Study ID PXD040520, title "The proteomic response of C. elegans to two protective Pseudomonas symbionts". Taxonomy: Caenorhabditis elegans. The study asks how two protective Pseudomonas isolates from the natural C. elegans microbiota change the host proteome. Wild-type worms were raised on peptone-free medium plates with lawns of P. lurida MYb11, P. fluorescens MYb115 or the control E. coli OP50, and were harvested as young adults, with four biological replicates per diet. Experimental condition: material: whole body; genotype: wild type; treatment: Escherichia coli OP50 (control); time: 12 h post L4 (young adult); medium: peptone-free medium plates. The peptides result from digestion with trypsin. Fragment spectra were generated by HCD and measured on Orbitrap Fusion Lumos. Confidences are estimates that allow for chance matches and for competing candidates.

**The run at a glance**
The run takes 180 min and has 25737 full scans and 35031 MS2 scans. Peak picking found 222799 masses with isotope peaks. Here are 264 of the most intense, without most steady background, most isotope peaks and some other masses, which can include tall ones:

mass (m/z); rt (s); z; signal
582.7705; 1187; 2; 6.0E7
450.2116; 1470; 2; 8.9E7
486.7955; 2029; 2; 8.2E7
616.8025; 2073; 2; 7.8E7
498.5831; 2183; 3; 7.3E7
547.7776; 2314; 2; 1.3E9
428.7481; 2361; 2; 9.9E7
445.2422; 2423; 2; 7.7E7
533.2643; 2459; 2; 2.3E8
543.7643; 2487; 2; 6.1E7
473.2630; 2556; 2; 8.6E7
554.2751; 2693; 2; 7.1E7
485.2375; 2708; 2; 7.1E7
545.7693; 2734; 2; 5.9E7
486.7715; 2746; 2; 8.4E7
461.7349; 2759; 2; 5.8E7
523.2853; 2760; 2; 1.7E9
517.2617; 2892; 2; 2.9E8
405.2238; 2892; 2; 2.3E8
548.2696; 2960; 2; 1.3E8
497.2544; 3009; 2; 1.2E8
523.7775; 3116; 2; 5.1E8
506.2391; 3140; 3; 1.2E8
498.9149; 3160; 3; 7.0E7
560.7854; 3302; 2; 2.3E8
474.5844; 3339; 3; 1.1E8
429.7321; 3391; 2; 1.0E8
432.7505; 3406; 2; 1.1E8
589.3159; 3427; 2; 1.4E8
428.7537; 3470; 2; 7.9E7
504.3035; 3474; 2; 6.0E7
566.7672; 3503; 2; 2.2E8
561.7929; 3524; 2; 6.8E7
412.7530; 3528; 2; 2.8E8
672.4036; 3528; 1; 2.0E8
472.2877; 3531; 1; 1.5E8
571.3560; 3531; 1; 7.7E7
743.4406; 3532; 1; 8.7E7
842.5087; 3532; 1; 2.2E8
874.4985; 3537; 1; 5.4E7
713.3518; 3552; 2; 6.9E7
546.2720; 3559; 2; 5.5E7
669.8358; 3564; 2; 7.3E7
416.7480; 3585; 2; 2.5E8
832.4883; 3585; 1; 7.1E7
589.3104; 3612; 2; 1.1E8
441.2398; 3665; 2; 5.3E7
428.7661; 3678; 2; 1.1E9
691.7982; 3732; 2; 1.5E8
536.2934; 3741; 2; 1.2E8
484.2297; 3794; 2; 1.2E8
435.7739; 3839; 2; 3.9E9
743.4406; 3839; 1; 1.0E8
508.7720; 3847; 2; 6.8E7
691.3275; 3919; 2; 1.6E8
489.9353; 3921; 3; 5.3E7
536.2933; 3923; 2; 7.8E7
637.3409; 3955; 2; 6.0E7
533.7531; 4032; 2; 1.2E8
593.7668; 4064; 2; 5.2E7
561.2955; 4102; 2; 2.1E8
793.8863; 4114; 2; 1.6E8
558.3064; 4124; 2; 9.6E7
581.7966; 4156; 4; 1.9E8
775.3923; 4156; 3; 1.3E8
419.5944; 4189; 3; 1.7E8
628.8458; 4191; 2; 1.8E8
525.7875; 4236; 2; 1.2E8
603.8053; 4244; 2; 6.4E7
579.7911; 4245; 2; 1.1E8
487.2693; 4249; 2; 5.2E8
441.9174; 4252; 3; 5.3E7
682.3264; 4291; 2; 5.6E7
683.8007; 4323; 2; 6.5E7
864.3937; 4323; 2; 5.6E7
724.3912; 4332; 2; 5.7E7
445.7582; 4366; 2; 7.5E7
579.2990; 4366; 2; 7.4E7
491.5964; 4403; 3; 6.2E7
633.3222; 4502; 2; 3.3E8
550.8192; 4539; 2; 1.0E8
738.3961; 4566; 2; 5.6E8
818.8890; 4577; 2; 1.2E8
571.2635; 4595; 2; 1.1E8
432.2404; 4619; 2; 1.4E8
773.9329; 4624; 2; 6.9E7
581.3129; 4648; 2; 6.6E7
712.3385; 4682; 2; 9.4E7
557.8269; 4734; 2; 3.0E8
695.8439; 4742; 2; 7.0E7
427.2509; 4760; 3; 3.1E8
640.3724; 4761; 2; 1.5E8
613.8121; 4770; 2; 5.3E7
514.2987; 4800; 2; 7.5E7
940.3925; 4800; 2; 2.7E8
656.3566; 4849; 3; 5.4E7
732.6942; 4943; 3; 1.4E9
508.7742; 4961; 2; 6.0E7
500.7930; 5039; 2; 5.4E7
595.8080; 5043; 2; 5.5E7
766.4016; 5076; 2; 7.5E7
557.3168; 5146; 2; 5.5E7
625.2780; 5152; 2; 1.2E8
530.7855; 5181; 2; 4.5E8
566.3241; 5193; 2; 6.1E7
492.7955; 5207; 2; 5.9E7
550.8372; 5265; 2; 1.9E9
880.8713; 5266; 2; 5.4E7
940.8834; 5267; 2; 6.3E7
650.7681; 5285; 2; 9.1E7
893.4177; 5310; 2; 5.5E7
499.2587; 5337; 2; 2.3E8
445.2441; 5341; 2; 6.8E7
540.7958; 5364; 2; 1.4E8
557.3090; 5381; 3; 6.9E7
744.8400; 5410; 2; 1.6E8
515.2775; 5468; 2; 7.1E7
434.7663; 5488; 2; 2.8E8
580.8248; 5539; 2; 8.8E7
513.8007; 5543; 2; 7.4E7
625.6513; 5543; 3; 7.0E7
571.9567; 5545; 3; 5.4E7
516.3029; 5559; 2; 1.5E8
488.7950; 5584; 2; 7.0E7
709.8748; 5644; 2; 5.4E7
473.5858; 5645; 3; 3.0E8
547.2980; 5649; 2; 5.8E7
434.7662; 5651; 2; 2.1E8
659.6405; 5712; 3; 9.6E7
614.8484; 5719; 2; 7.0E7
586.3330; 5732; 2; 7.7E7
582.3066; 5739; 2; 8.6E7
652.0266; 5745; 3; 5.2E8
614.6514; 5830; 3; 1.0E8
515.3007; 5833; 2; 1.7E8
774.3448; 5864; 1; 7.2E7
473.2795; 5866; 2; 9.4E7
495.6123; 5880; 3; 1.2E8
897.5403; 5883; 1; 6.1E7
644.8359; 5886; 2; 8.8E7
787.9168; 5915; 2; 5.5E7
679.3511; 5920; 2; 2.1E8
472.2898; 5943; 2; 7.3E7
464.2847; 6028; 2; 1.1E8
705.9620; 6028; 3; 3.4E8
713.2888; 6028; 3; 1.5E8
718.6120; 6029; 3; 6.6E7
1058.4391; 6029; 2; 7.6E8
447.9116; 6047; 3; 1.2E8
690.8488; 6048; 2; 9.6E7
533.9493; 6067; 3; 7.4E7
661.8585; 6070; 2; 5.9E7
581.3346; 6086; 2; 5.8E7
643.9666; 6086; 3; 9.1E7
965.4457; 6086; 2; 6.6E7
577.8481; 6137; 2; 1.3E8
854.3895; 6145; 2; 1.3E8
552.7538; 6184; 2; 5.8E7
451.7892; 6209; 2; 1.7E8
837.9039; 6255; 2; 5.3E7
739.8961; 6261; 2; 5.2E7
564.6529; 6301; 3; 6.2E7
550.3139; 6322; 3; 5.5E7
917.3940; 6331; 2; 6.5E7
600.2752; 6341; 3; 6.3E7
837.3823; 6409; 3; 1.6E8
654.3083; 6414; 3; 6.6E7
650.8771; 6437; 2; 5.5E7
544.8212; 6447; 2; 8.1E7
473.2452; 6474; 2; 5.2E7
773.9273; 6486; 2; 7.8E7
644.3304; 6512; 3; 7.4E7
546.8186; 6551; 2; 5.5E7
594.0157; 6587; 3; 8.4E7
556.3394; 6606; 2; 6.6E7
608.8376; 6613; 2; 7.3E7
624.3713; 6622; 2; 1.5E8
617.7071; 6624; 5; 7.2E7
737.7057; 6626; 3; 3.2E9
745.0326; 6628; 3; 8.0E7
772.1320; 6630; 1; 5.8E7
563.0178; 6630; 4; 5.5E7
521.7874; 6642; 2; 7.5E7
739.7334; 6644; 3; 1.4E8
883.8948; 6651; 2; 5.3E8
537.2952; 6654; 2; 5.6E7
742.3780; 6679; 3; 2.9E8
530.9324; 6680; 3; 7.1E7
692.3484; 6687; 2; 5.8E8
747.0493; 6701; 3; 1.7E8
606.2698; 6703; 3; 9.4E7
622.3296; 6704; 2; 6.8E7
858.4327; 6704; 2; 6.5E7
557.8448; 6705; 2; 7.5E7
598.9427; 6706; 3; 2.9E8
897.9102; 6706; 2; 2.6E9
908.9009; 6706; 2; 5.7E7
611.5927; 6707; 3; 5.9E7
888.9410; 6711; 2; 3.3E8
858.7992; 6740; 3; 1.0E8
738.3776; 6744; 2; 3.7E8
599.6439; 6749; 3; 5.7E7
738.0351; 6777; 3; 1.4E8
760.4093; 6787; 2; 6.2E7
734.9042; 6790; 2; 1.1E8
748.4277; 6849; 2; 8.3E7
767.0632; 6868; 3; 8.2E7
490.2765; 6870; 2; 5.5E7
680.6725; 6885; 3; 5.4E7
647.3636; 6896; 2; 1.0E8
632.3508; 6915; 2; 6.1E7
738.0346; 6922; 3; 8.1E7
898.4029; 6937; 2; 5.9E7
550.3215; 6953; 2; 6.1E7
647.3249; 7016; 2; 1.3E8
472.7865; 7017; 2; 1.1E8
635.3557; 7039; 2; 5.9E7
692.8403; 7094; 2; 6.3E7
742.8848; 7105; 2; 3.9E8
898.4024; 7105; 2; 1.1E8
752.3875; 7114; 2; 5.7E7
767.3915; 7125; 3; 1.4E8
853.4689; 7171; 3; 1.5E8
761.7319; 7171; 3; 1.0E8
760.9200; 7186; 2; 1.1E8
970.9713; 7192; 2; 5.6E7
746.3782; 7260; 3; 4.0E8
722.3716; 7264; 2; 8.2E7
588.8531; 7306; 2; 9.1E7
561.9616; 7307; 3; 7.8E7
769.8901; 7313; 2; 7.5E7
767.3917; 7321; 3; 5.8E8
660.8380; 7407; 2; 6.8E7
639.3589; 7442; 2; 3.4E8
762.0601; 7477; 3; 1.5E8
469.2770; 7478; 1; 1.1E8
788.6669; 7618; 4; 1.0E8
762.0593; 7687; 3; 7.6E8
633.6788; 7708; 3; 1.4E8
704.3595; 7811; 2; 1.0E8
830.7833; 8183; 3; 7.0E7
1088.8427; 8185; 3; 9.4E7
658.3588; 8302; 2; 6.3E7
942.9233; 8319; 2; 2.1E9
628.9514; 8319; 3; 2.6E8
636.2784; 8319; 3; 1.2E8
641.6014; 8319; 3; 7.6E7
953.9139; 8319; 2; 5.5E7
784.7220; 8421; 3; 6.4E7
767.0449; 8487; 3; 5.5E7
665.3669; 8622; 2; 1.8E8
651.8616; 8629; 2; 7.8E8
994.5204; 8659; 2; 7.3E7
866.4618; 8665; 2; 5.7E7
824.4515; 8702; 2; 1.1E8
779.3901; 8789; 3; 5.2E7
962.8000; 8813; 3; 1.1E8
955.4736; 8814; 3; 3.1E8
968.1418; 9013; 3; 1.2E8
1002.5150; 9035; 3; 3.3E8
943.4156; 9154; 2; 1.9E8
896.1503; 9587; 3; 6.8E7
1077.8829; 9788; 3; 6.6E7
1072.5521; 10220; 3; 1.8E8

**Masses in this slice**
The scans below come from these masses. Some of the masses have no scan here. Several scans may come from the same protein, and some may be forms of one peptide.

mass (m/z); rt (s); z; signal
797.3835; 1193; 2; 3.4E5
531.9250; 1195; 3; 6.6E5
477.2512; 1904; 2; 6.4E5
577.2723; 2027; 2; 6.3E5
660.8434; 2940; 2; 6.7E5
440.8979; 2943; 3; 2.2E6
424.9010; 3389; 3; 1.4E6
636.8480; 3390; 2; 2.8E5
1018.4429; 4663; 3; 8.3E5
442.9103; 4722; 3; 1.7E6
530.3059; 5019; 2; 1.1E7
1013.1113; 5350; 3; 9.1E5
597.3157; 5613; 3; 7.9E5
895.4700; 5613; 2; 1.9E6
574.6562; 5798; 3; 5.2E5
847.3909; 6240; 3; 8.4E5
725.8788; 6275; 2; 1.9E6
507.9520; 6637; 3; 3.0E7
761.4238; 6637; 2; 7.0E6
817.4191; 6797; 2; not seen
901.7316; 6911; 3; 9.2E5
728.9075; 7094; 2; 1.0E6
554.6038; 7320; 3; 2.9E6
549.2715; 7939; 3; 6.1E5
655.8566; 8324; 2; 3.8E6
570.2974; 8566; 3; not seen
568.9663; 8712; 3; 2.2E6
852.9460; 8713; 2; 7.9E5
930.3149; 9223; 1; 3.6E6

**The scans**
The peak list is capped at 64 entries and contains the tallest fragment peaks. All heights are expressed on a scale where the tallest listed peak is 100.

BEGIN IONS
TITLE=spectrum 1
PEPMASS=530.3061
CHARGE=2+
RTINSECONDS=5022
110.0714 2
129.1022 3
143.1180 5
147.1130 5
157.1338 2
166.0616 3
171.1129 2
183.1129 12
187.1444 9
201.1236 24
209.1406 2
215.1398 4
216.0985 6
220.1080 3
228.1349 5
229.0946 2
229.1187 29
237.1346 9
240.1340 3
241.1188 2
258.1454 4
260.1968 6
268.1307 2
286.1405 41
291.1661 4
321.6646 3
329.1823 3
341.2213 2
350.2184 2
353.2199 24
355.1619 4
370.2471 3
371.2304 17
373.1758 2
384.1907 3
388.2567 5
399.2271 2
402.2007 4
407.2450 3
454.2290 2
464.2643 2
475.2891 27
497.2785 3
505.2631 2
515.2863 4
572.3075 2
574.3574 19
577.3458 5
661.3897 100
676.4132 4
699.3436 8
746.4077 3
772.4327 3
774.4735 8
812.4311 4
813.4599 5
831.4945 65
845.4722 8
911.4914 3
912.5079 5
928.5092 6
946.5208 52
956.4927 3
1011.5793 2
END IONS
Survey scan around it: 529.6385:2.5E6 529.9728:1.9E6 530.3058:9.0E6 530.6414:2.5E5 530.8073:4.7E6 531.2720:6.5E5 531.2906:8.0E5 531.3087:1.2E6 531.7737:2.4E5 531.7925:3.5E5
Best hit: LDGLSVSQIK
Match probability: 99%
From: Endoplasmin homolog (enpl-1, Q22235)
Matched peaks:
  129.1022 y1-H2O
  143.1180 GL-CO internal
  147.1130 y1
  171.1129 GL internal
  201.1236 a2
  216.0985 SQ internal
  229.1187 b2
  258.1454 a3
  260.1968 y2
  268.1307 b3-H2O
  286.1405 b3
  329.1823 SQI internal
  370.2471 y3-H2O
  371.2304 y3-NH3
  373.1758 DGLS internal
  388.2567 y3
  399.2271 b4
  402.2007 SVSQ internal
  407.2450 y8-H2O(2+)
  475.2891 y4
  574.3574 y5
  661.3897 y6
  774.4735 y7
  831.4945 y8
  928.5092 y9-H2O
  946.5208 y9

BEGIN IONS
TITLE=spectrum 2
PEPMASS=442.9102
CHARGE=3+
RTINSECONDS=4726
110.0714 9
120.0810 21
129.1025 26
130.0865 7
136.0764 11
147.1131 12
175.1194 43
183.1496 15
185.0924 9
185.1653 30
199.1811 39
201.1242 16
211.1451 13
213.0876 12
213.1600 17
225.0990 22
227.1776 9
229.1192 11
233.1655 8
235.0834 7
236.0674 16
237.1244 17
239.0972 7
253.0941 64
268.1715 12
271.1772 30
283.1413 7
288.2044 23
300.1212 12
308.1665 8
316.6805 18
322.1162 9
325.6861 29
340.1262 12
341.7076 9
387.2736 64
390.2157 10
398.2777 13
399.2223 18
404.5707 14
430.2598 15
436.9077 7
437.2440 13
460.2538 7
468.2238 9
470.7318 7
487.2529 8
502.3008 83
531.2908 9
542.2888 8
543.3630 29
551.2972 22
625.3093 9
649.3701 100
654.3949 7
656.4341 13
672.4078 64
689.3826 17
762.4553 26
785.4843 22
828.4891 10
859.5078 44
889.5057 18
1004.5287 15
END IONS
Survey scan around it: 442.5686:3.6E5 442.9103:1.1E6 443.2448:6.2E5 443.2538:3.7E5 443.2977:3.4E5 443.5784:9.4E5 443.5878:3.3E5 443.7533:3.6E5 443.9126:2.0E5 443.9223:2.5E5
Best hit: DHSKPLFDVIR
Match probability: 99%
From: Eukaryotic translation initiation factor 4E-1 (ife-1, O45551)
Matched peaks:
  110.0714 immonium H
  120.0810 immonium F
  175.1194 y1
  183.1496 PL-CO internal
  185.1653 VI-CO internal
  211.1451 PL internal
  213.1600 VI internal
  225.0990 a2
  235.0834 b2-H2O
  253.0941 b2
  271.1772 y2-NH3
  283.1413 b5(2+)
  288.2044 y2
  322.1162 b3-H2O
  340.1262 b3
  387.2736 y3
  404.5707 y10(3+)
  430.2598 y7(2+)
  436.9077 precursor-H2O(3+)
  468.2238 b4
  470.7318 b8(2+)
  502.3008 y4
  649.3701 y5
  762.4553 y6
  859.5078 y7

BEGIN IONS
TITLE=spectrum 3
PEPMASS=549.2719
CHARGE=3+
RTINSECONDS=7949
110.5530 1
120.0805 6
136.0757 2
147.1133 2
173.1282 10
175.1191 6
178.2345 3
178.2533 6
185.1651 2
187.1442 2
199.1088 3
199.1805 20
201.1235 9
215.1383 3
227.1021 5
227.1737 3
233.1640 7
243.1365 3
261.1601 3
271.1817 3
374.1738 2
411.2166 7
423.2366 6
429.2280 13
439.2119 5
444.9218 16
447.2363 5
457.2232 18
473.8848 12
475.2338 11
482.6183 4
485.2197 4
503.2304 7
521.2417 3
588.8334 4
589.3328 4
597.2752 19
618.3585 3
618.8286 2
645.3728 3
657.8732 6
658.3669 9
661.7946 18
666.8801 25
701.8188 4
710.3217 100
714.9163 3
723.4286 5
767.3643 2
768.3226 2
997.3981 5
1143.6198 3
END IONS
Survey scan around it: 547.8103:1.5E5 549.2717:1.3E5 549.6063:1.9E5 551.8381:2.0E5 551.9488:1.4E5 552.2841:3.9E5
Best hit: IIPEFMIQGGDFTR plus a sodium ion in place of a proton (+21.982 Da), site not determined
Match probability: 25%
From: Peptidyl-prolyl cis-trans isomerase 7 (cyn-7, P52015) (or a close relative), if the peptide is right
Matched peaks:
  120.0805 immonium F
  175.1191 y1
  199.1088 PE-CO internal
  199.1805 a2
  227.1021 PE internal
  227.1737 b2
  374.1738 PEF internal
  423.2366 y3
  473.8848 y12(3+)
  521.2417 EFMI internal
  597.2752 y10(2+)
  661.7946 y11(2+)
  710.3217 y12(2+)

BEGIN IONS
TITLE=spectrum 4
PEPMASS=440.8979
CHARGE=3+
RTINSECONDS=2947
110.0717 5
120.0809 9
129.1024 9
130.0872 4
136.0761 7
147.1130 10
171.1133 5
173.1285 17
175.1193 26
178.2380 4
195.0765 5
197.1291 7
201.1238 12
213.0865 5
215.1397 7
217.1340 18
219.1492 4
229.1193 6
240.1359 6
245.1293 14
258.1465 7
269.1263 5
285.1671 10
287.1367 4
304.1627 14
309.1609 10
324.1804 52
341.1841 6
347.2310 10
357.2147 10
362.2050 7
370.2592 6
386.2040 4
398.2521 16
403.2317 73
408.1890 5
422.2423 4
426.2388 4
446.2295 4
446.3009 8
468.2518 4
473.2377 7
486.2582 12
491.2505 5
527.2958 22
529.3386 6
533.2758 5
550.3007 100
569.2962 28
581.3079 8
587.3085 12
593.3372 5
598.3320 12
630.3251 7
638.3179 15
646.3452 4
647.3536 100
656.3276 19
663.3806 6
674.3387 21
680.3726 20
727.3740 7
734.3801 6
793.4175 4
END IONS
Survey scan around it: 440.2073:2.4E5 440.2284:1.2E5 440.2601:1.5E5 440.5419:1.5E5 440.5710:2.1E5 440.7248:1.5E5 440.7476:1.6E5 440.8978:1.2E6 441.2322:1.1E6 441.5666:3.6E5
Best hit: KEVETSPFVER
Match probability: 99%
From: Endoplasmin homolog (enpl-1, Q22235)
Matched peaks:
  120.0809 immonium F
  175.1193 y1
  201.1238 EV-CO internal
  217.1340 PF-CO internal
  229.1193 EV internal
  240.1359 b2-H2O
  245.1293 PF internal
  258.1465 b2
  287.1367 y2-NH3
  304.1627 y2
  324.1804 y5(2+)
  357.2147 b3
  386.2040 b7(2+)
  403.2317 y3
  468.2518 b4-H2O
  473.2377 PFVE internal
  486.2582 b4
  533.2758 y4-NH3
  550.3007 y4
  569.2962 b5-H2O
  587.3085 b5
  630.3251 y5-NH3
  646.3452 a6
  647.3536 y5
  656.3276 b6-H2O
  674.3387 b6
  734.3801 y6

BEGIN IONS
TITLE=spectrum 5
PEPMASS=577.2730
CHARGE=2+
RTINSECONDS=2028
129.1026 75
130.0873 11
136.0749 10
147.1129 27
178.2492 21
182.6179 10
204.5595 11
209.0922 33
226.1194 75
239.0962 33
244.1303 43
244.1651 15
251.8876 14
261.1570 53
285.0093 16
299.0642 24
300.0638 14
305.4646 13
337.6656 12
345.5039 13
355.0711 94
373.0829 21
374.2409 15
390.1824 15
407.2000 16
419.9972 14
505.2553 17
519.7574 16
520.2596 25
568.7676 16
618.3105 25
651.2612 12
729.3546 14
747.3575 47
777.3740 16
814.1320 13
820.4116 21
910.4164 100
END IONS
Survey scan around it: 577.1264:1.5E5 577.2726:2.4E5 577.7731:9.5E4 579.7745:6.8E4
Best hit: [+27.9949]-SKYEDEINK
Match probability: 90%
Matched peaks:
  129.1026 y1-H2O
  130.0873 y1-NH3
  136.0749 immonium Y
  147.1129 y1
  226.1194 b2-H2O
  244.1303 b2
  261.1570 y2
  374.2409 y3
  407.2000 b3
  519.7574 y8(2+)
  568.7676 precursor-NH3(2+)
  618.3105 y5
  651.2612 b5
  747.3575 y6
  910.4164 y7

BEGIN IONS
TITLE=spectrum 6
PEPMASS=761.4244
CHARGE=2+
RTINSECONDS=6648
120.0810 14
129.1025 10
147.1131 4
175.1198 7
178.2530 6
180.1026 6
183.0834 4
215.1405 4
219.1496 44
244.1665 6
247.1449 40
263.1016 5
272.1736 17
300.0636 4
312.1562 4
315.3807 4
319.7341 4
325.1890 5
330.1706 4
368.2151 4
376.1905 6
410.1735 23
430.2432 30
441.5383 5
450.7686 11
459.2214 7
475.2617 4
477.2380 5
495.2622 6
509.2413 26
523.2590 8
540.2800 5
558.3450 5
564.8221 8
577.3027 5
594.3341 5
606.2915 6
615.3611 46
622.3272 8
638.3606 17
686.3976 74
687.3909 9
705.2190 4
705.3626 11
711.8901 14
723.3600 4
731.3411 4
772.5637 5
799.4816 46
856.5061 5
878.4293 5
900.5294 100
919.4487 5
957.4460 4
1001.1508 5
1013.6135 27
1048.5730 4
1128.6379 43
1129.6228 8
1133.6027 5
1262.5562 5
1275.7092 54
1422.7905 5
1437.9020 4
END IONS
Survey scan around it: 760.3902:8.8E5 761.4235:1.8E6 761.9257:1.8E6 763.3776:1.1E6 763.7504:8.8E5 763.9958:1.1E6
Best hit: VFFDITIAGKPTGR
Match probability: 99%
From: Peptidyl-prolyl cis-trans isomerase 7 (cyn-7, P52015)
Matched peaks:
  120.0810 immonium F
  175.1198 y1
  215.1405 IT internal
  219.1496 a2
  247.1449 b2
  263.1016 FD internal
  376.1905 FDI internal
  410.1735 FFD internal
  430.2432 y4
  450.7686 y9(2+)
  477.2380 FDIT internal
  509.2413 b4
  523.2590 FFDI internal
  564.8221 y11(2+)
  594.3341 a5
  615.3611 y6
  622.3272 b5
  638.3606 y12(2+)
  686.3976 y7
  705.3626 b6-H2O
  711.8901 y13(2+)
  799.4816 y8
  900.5294 y9
  1013.6135 y10
  1128.6379 y11
  1275.7092 y12
  1422.7905 y13

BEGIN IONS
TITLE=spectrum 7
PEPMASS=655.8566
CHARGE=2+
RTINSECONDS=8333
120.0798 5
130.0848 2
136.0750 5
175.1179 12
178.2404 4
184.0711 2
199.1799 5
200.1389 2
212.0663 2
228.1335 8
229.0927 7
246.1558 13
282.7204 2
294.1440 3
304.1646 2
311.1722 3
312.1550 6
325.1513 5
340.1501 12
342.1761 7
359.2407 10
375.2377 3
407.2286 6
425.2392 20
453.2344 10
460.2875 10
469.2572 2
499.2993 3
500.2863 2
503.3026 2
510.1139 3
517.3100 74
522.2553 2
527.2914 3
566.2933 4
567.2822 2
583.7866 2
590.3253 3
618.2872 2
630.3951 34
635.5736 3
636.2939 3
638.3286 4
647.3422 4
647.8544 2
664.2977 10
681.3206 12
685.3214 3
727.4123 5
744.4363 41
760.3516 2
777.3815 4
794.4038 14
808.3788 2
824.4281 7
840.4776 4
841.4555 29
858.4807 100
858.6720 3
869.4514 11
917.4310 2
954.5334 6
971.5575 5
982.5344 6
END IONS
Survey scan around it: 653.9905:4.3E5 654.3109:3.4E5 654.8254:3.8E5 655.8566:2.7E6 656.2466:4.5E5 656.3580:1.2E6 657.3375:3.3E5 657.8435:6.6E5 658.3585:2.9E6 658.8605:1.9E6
Best hit: [-17.0265]-QDLINNLGTIAR
Match probability: 99%
From: Endoplasmin homolog (enpl-1, Q22235)
Matched peaks:
  175.1179 y1
  200.1389 IN-CO internal
  228.1335 IN internal
  229.0927 NN internal
  246.1558 y2
  312.1550 a3
  340.1501 b3
  342.1761 INN internal
  359.2407 y3
  425.2392 a4
  453.2344 b4
  460.2875 y4
  499.2993 y5-H2O
  500.2863 y5-NH3
  517.3100 y5
  567.2822 b5
  630.3951 y6
  647.3422 precursor-NH3(2+)
  664.2977 b6-NH3
  681.3206 b6
  727.4123 y7-NH3
  744.4363 y7
  777.3815 b7-NH3
  794.4038 b7
  841.4555 y8-NH3
  858.4807 y8
  954.5334 y9-NH3
  971.5575 y9

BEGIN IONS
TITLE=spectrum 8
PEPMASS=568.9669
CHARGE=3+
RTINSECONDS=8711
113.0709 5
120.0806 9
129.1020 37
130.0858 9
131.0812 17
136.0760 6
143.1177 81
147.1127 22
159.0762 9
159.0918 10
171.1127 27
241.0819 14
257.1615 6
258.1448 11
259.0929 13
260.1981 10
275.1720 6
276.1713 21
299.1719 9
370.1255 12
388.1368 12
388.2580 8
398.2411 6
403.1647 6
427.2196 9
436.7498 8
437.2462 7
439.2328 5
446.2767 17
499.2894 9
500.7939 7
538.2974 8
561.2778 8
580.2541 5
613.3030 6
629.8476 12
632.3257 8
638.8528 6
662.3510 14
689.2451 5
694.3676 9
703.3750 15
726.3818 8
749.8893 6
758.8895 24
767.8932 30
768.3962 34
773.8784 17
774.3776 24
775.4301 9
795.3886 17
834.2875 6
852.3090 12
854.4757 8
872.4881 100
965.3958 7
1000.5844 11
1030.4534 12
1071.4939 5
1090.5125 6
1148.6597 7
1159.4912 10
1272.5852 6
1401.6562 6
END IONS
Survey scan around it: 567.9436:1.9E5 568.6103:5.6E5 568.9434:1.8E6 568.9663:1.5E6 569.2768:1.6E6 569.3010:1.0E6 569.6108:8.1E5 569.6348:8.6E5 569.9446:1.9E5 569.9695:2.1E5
Best hit: GLEEEFKPLTDWLK
Match probability: 99%
From: Endoplasmin homolog (enpl-1, Q22235)
Matched peaks:
  120.0806 immonium F
  129.1020 y1-H2O
  130.0858 y1-NH3
  143.1177 a2
  147.1127 y1
  159.0918 immonium W
  171.1127 b2
  241.0819 EE-H2O internal
  259.0929 EE internal
  260.1981 y2
  276.1713 FK internal
  370.1255 EEE-H2O internal
  388.1368 EEE internal
  403.1647 TDW internal
  427.2196 PLTD internal
  436.7498 y7(2+)
  446.2767 y3
  500.7939 y8(2+)
  613.3030 PLTDW internal
  629.8476 y10-H2O(2+)
  638.8528 y10(2+)
  662.3510 y5
  694.3676 y11-H2O(2+)
  703.3750 y11(2+)
  726.3818 PLTDWL internal
  758.8895 y12-H2O(2+)
  767.8932 y12(2+)
  768.3962 y12(2+) isotope
  775.4301 y6
  854.4757 y7-H2O
  872.4881 y7
  1000.5844 y8

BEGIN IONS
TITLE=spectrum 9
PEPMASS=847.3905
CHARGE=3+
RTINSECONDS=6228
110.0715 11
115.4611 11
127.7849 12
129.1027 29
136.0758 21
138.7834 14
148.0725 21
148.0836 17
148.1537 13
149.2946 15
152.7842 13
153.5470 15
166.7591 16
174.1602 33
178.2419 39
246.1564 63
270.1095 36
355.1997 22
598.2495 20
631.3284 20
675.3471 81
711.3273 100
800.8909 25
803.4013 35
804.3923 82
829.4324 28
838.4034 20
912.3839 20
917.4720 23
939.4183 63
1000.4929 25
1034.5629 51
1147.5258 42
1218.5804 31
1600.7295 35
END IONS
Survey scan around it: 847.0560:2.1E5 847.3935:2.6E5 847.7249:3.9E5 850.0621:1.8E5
Best hit: unidentified

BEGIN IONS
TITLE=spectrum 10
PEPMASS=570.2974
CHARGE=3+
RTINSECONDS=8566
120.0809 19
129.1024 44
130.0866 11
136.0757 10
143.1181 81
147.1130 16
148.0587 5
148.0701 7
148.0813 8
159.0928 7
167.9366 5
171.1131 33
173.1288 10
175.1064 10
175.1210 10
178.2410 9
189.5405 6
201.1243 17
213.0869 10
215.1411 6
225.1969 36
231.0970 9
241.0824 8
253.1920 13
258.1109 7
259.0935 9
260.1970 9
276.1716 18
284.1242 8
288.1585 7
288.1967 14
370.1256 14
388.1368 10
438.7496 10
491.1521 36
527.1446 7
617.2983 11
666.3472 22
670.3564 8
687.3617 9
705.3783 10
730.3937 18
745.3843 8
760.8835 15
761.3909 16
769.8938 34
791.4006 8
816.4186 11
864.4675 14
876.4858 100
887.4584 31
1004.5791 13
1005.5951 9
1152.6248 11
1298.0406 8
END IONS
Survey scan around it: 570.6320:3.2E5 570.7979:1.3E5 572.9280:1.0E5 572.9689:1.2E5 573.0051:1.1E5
Against scan 8, this peptide measures about 3.99 Da heavier. Recurring here: scan 8's b2, y1 and y2. Moved by the same mass, divided by the ion's charge: scan 8's y5 to 666.3472, y7 to 876.4858, y7(2+) to 438.7496, y8 to 1004.5791, y11(2+) to 705.3783.
Best hit: GLEEEFKPLTDW[+3.9949]LK
Match probability: 85%
From: Endoplasmin homolog (enpl-1, Q22235)
Matched peaks:
  120.0809 immonium F
  129.1024 y1-H2O
  130.0866 y1-NH3
  143.1181 a2
  147.1130 y1
  159.0928 immonium W
  171.1131 b2
  215.1411 LT internal
  231.0970 EE-CO internal
  241.0824 EE-H2O internal
  259.0935 EE internal
  260.1970 y2
  276.1716 FK internal
  370.1256 EEE-H2O internal
  388.1368 EEE internal
  438.7496 y7(2+)
  617.2983 PLTDW[+3.9949] internal
  666.3472 y5
  705.3783 y11(2+)
  760.8835 y12-H2O(2+)
  761.3909 y12-H2O(2+) isotope
  769.8938 y12(2+)
  876.4858 y7
  1004.5791 y8

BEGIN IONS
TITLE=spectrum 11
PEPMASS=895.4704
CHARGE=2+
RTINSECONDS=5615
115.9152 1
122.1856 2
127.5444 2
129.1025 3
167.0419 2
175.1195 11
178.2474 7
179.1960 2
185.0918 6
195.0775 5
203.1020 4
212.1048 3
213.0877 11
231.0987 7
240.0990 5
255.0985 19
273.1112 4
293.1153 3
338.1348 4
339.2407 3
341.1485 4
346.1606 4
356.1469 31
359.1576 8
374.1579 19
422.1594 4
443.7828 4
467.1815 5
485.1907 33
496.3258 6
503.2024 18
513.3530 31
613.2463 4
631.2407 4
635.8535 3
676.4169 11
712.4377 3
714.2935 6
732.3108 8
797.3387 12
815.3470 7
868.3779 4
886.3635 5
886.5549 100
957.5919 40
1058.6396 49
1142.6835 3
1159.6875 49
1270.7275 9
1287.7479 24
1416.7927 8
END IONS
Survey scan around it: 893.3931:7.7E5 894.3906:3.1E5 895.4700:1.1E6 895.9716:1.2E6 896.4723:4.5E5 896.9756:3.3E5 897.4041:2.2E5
Best hit: [+42.0106]-TETEQTTAPIYPLKR
Match probability: 99%
From: Eukaryotic translation initiation factor 4E-1 (ife-1, O45551)
Matched peaks:
  175.1195 y1
  185.0918 TT-H2O internal
  203.1020 TT internal
  213.0877 ET-H2O internal
  231.0987 ET internal
  255.0985 b2-H2O
  273.1112 b2
  339.2407 PLK internal
  341.1485 TEQ-H2O internal
  346.1606 a3
  356.1469 b3-H2O
  359.1576 TEQ internal
  374.1579 b3
  443.7828 y7(2+)
  485.1907 b4-H2O
  496.3258 y4-NH3
  503.2024 b4
  513.3530 y4
  613.2463 b5-H2O
  676.4169 y5
  712.4377 PIYPLK internal
  714.2935 b6-H2O
  732.3108 b6
  815.3470 b7-H2O
  886.5549 y7
  957.5919 y8
  1058.6396 y9
  1159.6875 y10
  1270.7275 y11-NH3
  1287.7479 y11
  1416.7927 y12

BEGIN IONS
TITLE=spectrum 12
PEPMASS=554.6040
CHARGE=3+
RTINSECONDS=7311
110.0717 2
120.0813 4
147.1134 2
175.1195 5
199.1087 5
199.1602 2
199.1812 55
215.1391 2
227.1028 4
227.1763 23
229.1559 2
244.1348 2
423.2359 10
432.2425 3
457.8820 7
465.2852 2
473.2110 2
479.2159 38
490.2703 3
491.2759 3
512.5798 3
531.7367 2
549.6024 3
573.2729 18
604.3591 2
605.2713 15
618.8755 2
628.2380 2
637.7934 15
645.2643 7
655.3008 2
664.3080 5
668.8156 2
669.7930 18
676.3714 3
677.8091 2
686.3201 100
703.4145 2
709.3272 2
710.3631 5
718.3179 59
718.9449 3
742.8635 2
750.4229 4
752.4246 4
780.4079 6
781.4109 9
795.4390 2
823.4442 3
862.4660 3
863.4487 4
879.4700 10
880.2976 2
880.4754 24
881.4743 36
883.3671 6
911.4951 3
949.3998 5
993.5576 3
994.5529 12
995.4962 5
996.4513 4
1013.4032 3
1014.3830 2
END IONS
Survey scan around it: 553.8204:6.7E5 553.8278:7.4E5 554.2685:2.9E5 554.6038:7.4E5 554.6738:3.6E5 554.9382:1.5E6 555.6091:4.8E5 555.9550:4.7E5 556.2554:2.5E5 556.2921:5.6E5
Best hit: IIPEFM[+15.9949]IQGGDFTR with a sodium ion in place of a proton (+21.982 Da) (unlocalised)
Match probability: 35%
From: Peptidyl-prolyl cis-trans isomerase 7 (cyn-7, P52015) (or a close relative), if the peptide is right
Matched peaks:
  120.0813 immonium F
  175.1195 y1
  199.1812 a2
  227.1763 b2
  423.2359 y3
  479.2159 y12(3+)
  531.7367 y9(2+)
  573.2729 y10-CH4SO(2+)
  605.2713 y10(2+)
  637.7934 y11-CH4SO(2+)
  669.7930 y11(2+)
  686.3201 y12-CH4SO(2+)
  718.3179 y12(2+)

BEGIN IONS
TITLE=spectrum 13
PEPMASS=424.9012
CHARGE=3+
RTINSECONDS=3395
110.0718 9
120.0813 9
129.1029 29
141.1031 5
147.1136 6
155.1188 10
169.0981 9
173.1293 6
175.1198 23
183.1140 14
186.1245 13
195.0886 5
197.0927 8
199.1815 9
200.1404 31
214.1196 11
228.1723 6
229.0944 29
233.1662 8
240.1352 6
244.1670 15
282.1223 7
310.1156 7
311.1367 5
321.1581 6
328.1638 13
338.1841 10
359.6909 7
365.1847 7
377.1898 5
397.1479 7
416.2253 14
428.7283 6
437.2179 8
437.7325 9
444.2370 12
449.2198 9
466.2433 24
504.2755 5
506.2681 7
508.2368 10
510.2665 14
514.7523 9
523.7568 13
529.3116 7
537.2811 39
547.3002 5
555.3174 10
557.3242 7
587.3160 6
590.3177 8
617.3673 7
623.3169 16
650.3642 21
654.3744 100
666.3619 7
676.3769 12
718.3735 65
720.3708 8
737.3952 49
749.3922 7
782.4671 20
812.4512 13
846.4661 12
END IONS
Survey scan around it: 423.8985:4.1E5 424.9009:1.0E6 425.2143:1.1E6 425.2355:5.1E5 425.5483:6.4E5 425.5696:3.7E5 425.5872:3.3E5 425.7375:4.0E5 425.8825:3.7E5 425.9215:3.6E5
Best hit: VNNVKPIWM[+15.9949]R
Match probability: 99%
From: Endoplasmin homolog (enpl-1, Q22235)
Matched peaks:
  175.1198 y1
  186.1245 a2
  197.0927 b2-NH3
  214.1196 b2
  311.1367 b3-NH3
  328.1638 b3
  359.6909 y5(2+)
  444.2370 y3-CH4SO
  508.2368 y3
  555.3174 y9-CH4SO(2+)
  557.3242 y4-CH4SO
  587.3160 y9(2+)
  654.3744 y5-CH4SO
  718.3735 y5
  782.4671 y6-CH4SO
  846.4661 y6

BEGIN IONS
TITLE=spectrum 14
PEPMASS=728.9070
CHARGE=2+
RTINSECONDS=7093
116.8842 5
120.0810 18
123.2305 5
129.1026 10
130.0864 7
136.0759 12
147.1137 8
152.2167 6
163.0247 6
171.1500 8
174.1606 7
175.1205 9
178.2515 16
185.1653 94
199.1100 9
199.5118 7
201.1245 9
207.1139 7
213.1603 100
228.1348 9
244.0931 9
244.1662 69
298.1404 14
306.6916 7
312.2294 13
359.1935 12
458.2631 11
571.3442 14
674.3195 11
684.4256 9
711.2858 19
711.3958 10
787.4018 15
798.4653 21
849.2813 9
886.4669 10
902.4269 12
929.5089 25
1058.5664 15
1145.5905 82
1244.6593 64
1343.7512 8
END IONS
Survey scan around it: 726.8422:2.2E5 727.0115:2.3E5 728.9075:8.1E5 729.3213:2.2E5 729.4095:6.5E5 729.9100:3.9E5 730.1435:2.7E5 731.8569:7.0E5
Best hit: IVVSEMNLIVDPK
Match probability: 99%
From: Zinc finger protein ztf-7 (ztf-7, Q20448)
Matched peaks:
  129.1026 y1-H2O
  130.0864 y1-NH3
  147.1137 y1
  185.1653 a2
  213.1603 b2
  228.1348 NL internal
  244.1662 y2
  312.2294 b3
  359.1935 y3
  458.2631 y4
  571.3442 y5
  684.4256 y6
  798.4653 y7
  886.4669 b8
  929.5089 y8
  1058.5664 y9
  1145.5905 y10
  1244.6593 y11

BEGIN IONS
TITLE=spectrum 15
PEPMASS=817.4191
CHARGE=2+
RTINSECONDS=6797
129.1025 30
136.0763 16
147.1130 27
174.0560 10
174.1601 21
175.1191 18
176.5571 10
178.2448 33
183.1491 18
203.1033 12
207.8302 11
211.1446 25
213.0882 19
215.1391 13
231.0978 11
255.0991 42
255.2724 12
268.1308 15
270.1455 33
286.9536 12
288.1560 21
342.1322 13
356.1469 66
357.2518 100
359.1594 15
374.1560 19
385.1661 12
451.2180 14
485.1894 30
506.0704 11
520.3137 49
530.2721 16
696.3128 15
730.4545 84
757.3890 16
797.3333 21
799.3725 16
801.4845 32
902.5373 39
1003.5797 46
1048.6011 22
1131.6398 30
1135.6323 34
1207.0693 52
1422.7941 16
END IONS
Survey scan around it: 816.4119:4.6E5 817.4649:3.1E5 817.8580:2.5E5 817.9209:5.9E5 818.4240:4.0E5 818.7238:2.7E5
Relative to scan 11, this peptide measures about 156.10 Da lighter. Shared peaks include scan 11's b3. Shifted by that mass: that scan's y4 to 357.2518 (y3 here), y5 to 520.3137 (y4 here), y7 to 730.4545 (y6 here), y8 to 801.4845 (y7 here), y9 to 902.5373 (y8 here).
Best hit: [+42.0106]-TETEQTTAPIYPLK
Match probability: 99%
From: Eukaryotic translation initiation factor 4E-1 (ife-1, O45551)
Matched peaks:
  129.1025 y1-H2O
  136.0763 immonium Y
  147.1130 y1
  183.1491 PI-CO internal
  203.1033 TT internal
  211.1446 PI internal
  213.0882 ET-H2O internal
  231.0978 ET internal
  255.0991 b2-H2O
  270.1455 TAP internal
  356.1469 b3-H2O
  357.2518 y3
  359.1594 TEQ internal
  374.1560 b3
  485.1894 b4-H2O
  520.3137 y4
  730.4545 y6
  801.4845 y7
  902.5373 y8
  1003.5797 y9
  1131.6398 y10

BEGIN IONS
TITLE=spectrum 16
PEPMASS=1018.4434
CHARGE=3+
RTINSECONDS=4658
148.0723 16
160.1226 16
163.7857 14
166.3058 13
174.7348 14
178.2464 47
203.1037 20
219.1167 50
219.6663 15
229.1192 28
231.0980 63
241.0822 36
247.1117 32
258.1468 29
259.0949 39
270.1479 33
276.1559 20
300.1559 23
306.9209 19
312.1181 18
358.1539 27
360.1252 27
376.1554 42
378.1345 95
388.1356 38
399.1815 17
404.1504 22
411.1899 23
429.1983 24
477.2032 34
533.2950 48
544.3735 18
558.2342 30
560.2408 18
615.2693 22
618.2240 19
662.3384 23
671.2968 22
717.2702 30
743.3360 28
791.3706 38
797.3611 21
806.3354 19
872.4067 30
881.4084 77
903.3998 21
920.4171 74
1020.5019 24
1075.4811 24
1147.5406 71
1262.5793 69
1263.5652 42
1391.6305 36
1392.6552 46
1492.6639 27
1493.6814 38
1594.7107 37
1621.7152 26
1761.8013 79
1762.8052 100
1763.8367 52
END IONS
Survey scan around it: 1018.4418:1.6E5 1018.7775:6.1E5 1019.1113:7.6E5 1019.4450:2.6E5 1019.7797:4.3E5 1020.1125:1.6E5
Best hit: TEM[+15.9949]VEEAVEEEPATTEDGAVEEEKEEK
Match probability: 99%
From: Endoplasmin homolog (enpl-1, Q22235)
Matched peaks:
  203.1037 y3(2+)
  219.1167 M[+15.9949]V-CO internal
  229.1192 VE internal
  231.0980 b2
  241.0822 EE-H2O internal
  247.1117 M[+15.9949]V internal
  258.1468 y2-H2O
  259.0949 EE internal
  270.1479 PAT internal
  276.1559 y2
  300.1559 EAV internal
  360.1252 b3-H2O
  376.1554 EM[+15.9949]V internal
  378.1345 b3
  388.1356 EEE internal
  429.1983 VEEA internal
  477.2032 b4
  533.2950 y4
  662.3384 y5
  717.2702 b6-H2O
  791.3706 y6
  797.3611 y14(2+)
  806.3354 b7
  872.4067 y16-H2O(2+)
  881.4084 y16(2+)
  903.3998 y7-NH3
  920.4171 y7
  1147.5406 y10
  1262.5793 y11
  1391.6305 y12
  1492.6639 y13
  1761.8013 y16
  1762.8052 y16 isotope

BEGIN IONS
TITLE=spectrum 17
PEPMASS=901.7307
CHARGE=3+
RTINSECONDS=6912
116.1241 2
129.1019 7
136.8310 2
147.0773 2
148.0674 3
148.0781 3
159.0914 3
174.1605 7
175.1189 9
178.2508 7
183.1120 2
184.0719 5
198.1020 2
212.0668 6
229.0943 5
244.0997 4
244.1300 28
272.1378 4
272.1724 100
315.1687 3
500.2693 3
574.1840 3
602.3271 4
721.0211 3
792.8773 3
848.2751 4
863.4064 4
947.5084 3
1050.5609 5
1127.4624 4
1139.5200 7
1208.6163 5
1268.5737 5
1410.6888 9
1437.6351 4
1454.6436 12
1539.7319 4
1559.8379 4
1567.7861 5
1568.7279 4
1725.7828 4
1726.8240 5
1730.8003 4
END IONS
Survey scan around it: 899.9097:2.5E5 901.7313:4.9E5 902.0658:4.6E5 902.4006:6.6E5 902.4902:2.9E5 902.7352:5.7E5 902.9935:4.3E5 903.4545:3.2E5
Best hit: NNDDDQYIWESDSASFTISKDPR
Match probability: 90%
From: Endoplasmin homolog (enpl-1, Q22235)
Matched peaks:
  159.0914 immonium W
  175.1189 y1
  212.0668 b2-NH3
  229.0943 b2
  244.1300 KD internal
  272.1724 y2
  574.1840 b5
  602.3271 y5
  848.2751 b7-NH3
  863.4064 y15(2+)
  1050.5609 y9
  1208.6163 y11
  1410.6888 y13
  1539.7319 y14

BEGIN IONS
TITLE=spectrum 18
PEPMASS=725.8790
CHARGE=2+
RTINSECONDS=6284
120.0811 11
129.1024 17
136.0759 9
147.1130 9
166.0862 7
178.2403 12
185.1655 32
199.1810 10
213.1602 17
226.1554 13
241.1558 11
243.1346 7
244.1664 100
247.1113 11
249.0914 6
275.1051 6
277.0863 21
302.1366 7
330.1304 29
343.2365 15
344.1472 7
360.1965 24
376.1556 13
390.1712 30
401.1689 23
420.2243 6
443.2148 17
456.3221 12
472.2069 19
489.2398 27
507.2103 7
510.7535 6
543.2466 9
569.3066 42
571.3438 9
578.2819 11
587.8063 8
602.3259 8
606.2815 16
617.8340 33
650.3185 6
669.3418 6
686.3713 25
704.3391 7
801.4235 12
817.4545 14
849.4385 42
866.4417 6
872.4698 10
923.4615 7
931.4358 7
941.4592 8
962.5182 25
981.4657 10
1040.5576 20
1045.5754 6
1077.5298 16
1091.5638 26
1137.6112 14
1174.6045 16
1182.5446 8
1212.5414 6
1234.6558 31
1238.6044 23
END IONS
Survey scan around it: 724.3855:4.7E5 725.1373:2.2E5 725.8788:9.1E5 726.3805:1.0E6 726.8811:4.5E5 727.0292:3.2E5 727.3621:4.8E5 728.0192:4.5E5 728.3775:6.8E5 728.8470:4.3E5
Best hit: IVM[+15.9949]ELYN[+0.9840]DIVPK
Match probability: 99%
From: Peptidyl-prolyl cis-trans isomerase 7 (cyn-7, P52015) (or a close relative)
Matched peaks:
  129.1024 y1-H2O
  136.0759 immonium Y
  147.1130 y1
  185.1655 a2
  213.1602 b2
  226.1554 y2-H2O
  244.1664 y2
  343.2365 y3
  344.1472 N[+0.9840]DI internal
  360.1965 b3
  376.1556 VM[+15.9949]E internal
  390.1712 M[+15.9949]EL internal
  443.2148 N[+0.9840]DIV internal
  456.3221 y4
  489.2398 b4
  507.2103 LYN[+0.9840]D internal
  571.3438 y5
  602.3259 b5
  669.3418 y11(2+)
  686.3713 y6
  849.4385 y7
  962.5182 y8
  1091.5638 y9
  1174.6045 y10-CH4SO
  1238.6044 y10

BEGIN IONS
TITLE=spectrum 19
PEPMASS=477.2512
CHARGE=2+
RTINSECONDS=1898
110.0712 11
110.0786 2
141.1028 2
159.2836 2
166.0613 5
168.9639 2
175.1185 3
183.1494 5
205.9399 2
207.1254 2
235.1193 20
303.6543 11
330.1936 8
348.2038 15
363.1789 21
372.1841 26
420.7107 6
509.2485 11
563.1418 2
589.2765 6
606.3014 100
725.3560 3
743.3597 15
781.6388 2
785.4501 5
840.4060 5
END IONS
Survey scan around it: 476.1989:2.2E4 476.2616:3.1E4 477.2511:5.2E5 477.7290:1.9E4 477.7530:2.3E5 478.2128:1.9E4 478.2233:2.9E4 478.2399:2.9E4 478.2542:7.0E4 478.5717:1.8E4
Best hit: LPHPGYNR
Match probability: 99%
From: FIP (Fungus-Induced Protein) Related (CELE_ZK813.3, Q23604)
Matched peaks:
  110.0712 immonium H
  175.1185 y1
  183.1494 a2
  207.1254 PH-CO internal
  235.1193 PH internal
  303.6543 y5(2+)
  330.1936 b3-H2O
  348.2038 b3
  372.1841 y6(2+)
  420.7107 y7(2+)
  509.2485 y4
  589.2765 y5-NH3
  606.3014 y5
  743.3597 y6
  840.4060 y7

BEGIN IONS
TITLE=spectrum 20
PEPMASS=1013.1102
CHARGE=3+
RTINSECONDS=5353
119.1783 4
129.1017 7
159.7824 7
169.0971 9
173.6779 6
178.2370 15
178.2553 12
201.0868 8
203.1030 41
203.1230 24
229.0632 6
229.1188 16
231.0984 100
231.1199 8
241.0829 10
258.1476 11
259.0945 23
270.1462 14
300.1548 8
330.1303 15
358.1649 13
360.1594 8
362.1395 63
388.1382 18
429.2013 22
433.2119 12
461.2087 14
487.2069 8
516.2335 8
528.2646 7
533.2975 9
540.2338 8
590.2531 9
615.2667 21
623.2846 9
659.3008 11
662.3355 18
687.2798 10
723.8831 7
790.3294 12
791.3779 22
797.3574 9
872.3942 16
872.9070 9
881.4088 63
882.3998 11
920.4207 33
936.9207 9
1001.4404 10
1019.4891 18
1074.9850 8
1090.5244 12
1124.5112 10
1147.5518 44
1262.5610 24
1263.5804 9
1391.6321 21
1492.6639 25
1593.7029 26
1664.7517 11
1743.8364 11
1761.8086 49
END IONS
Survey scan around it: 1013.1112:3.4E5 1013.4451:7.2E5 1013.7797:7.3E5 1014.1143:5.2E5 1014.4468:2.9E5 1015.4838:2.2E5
Relative to scan 16, this peptide measures about 16.00 Da lighter. The peaks in common include scan 16's y7, y10, y11, y12, y13, y14(2+), y16 and y16(2+). Shifted by that mass: that scan's b3 to 362.1395, b4 to 461.2087, b7 to 790.3294.
Best hit: TEMVEEAVEEEPATTEDGAVEEEKEEK
Match probability: 99%
From: Endoplasmin homolog (enpl-1, Q22235)
Matched peaks:
  129.1017 y1-H2O
  169.0971 PA internal
  201.0868 EA internal
  203.1030 y3(2+)
  229.1188 VE internal
  231.0984 b2
  241.0829 EE-H2O internal
  258.1476 y2-H2O
  259.0945 EE internal
  270.1462 PAT internal
  300.1548 EAV internal
  330.1303 EEA internal
  360.1594 EMV internal
  362.1395 b3
  388.1382 EEE internal
  429.2013 VEEA internal
  433.2119 a4
  461.2087 b4
  487.2069 VEEE internal
  516.2335 EEEK internal
  533.2975 y4
  590.2531 b5
  615.2667 PATTED internal
  623.2846 y11-NH3(2+)
  662.3355 y5
  790.3294 b7
  791.3779 y6
  797.3574 y14(2+)
  872.3942 y16-H2O(2+)
  872.9070 y16-NH3(2+)
  881.4088 y16(2+)
  920.4207 y7
  936.9207 y17-H2O(2+)
  1001.4404 y18-H2O(2+)
  1019.4891 y8
  1074.9850 y19(2+)
  1090.5244 y9
  1124.5112 y20(2+)
  1147.5518 y10
  1262.5610 y11
  1391.6321 y12
  1492.6639 y13
  1593.7029 y14
  1664.7517 y15
  1761.8086 y16

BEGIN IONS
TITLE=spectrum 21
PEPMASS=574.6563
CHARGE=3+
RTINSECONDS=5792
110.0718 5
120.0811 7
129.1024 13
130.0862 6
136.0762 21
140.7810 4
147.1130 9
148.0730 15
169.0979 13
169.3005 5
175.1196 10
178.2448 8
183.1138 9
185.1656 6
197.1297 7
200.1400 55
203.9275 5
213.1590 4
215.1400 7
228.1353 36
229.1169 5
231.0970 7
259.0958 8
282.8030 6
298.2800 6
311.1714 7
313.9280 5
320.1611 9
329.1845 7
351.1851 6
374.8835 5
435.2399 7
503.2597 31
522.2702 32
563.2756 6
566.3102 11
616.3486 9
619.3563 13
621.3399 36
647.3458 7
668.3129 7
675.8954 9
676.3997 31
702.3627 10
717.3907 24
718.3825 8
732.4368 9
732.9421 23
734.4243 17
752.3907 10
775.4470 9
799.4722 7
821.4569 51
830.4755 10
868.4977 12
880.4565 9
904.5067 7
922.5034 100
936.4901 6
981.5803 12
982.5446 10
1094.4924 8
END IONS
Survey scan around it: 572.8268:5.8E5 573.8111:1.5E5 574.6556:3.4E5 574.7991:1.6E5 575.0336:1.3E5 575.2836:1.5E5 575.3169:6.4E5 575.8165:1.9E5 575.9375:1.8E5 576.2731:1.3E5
Best hit: EEIIVRPIAPSDLNR
Match probability: 90%
From: Phosphorylase b kinase regulatory subunit (CELE_Y67D8A.2, H2L0I6)
Matched peaks:
  175.1196 y1
  231.0970 a2
  259.0958 b2
  351.1851 y6(2+)
  566.3102 b5-H2O
  619.3563 y11(2+)
  675.8954 y12(2+)
  717.3907 b13(2+)
  732.4368 y13(2+)
  982.5446 y9

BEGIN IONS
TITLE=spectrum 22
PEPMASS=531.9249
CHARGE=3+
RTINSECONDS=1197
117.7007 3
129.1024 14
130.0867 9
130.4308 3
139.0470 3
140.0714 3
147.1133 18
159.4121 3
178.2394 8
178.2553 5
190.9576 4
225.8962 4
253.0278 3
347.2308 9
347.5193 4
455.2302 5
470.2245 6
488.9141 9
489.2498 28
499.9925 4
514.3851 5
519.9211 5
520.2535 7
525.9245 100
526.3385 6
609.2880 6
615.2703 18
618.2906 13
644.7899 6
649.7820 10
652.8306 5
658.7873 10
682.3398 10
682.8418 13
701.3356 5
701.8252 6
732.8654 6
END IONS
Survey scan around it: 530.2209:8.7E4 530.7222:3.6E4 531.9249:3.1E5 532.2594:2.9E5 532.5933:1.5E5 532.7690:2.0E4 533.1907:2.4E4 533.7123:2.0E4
Best hit: ETKEETREEDSIK
Match probability: 99%
From: Endoplasmin homolog (enpl-1, Q22235)
Matched peaks:
  129.1024 y1-H2O
  130.0867 y1-NH3
  147.1133 y1
  347.2308 y3
  455.2302 y11(3+)
  470.2245 b4-H2O
  488.9141 y12(3+)
  489.2498 y8(2+)
  525.9245 precursor-H2O(3+)
  609.2880 y10-H2O(2+)
  615.2703 b10-H2O(2+)
  618.2906 y10(2+)
  658.7873 b11-H2O(2+)
  682.3398 y11(2+)
  682.8418 y11(2+) isotope
  732.8654 y12(2+)

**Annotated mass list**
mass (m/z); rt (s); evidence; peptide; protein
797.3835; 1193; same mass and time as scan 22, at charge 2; ETKEETREEDSIK; enpl-1
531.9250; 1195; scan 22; ETKEETREEDSIK; enpl-1
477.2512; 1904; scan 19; LPHPGYNR; FIP (Fungus-Induced Protein) Related (Q23604)
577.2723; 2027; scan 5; [+27.9949]-SKYEDEINK; -
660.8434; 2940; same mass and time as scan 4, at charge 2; KEVETSPFVER; enpl-1
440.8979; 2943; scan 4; KEVETSPFVER; enpl-1
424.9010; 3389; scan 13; VNNVKPIWM[+15.9949]R; enpl-1
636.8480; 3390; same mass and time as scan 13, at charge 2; VNNVKPIWM[+15.9949]R; enpl-1
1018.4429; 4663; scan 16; TEM[+15.9949]VEEAVEEEPATTEDGAVEEEKEEK; enpl-1
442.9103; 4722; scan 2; DHSKPLFDVIR; ife-1
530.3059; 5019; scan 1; LDGLSVSQIK; enpl-1
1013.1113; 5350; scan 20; TEMVEEAVEEEPATTEDGAVEEEKEEK; enpl-1
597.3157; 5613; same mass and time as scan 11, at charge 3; [+42.0106]-TETEQTTAPIYPLKR; ife-1
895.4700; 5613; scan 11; [+42.0106]-TETEQTTAPIYPLKR; ife-1
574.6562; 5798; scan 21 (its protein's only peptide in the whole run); EEIIVRPIAPSDLNR; Phosphorylase b kinase regulatory subunit (H2L0I6) (rests on one peptide)
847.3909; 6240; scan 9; unknown; -
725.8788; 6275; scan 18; IVM[+15.9949]ELYN[+0.9840]DIVPK; cyn-7 (or a close relative)
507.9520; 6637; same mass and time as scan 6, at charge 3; VFFDITIAGKPTGR; cyn-7
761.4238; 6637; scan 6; VFFDITIAGKPTGR; cyn-7
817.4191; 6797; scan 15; [+42.0106]-TETEQTTAPIYPLK; ife-1
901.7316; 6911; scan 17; NNDDDQYIWESDSASFTISKDPR; enpl-1
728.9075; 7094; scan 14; IVVSEMNLIVDPK; ztf-7
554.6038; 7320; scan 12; IIPEFM[+15.9949]IQGGDFTR with a sodium ion in place of a proton (+21.982 Da); the site is not settled (only a guess); cyn-7 (or a close relative), if the peptide is right
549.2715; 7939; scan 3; IIPEFMIQGGDFTR with a sodium ion in place of a proton (+21.982 Da); the site is not settled (only a guess); cyn-7 (or a close relative), if the peptide is right
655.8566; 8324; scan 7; [-17.0265]-QDLINNLGTIAR; enpl-1
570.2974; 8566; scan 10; GLEEEFKPLTDW[+3.9949]LK; enpl-1
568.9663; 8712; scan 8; GLEEEFKPLTDWLK; enpl-1
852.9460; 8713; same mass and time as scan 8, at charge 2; GLEEEFKPLTDWLK; enpl-1
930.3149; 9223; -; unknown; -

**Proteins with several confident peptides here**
- Scans 1, 4, 7, 8, 10, 13, 16, 17, 20 and 22: 8 peptides of Endoplasmin homolog (enpl-1, Q22235). These scans cover residues 33-55, 145-156, 203-225, 274-300, 315-324, 524-534 and 587-600 of its 760 residues.
- Scans 2, 11 and 15: 3 peptides of Eukaryotic translation initiation factor 4E-1 (ife-1, O45551). These scans cover residues 2-16 and 168-178 of its 212 residues.
- Scans 6 and 18: 2 peptides of Peptidyl-prolyl cis-trans isomerase 7 (cyn-7, P52015). These scans cover residues 6-31 of its 171 residues. 1 of the peptides could also come from a close relative. Scans 3 and 12 may belong here too.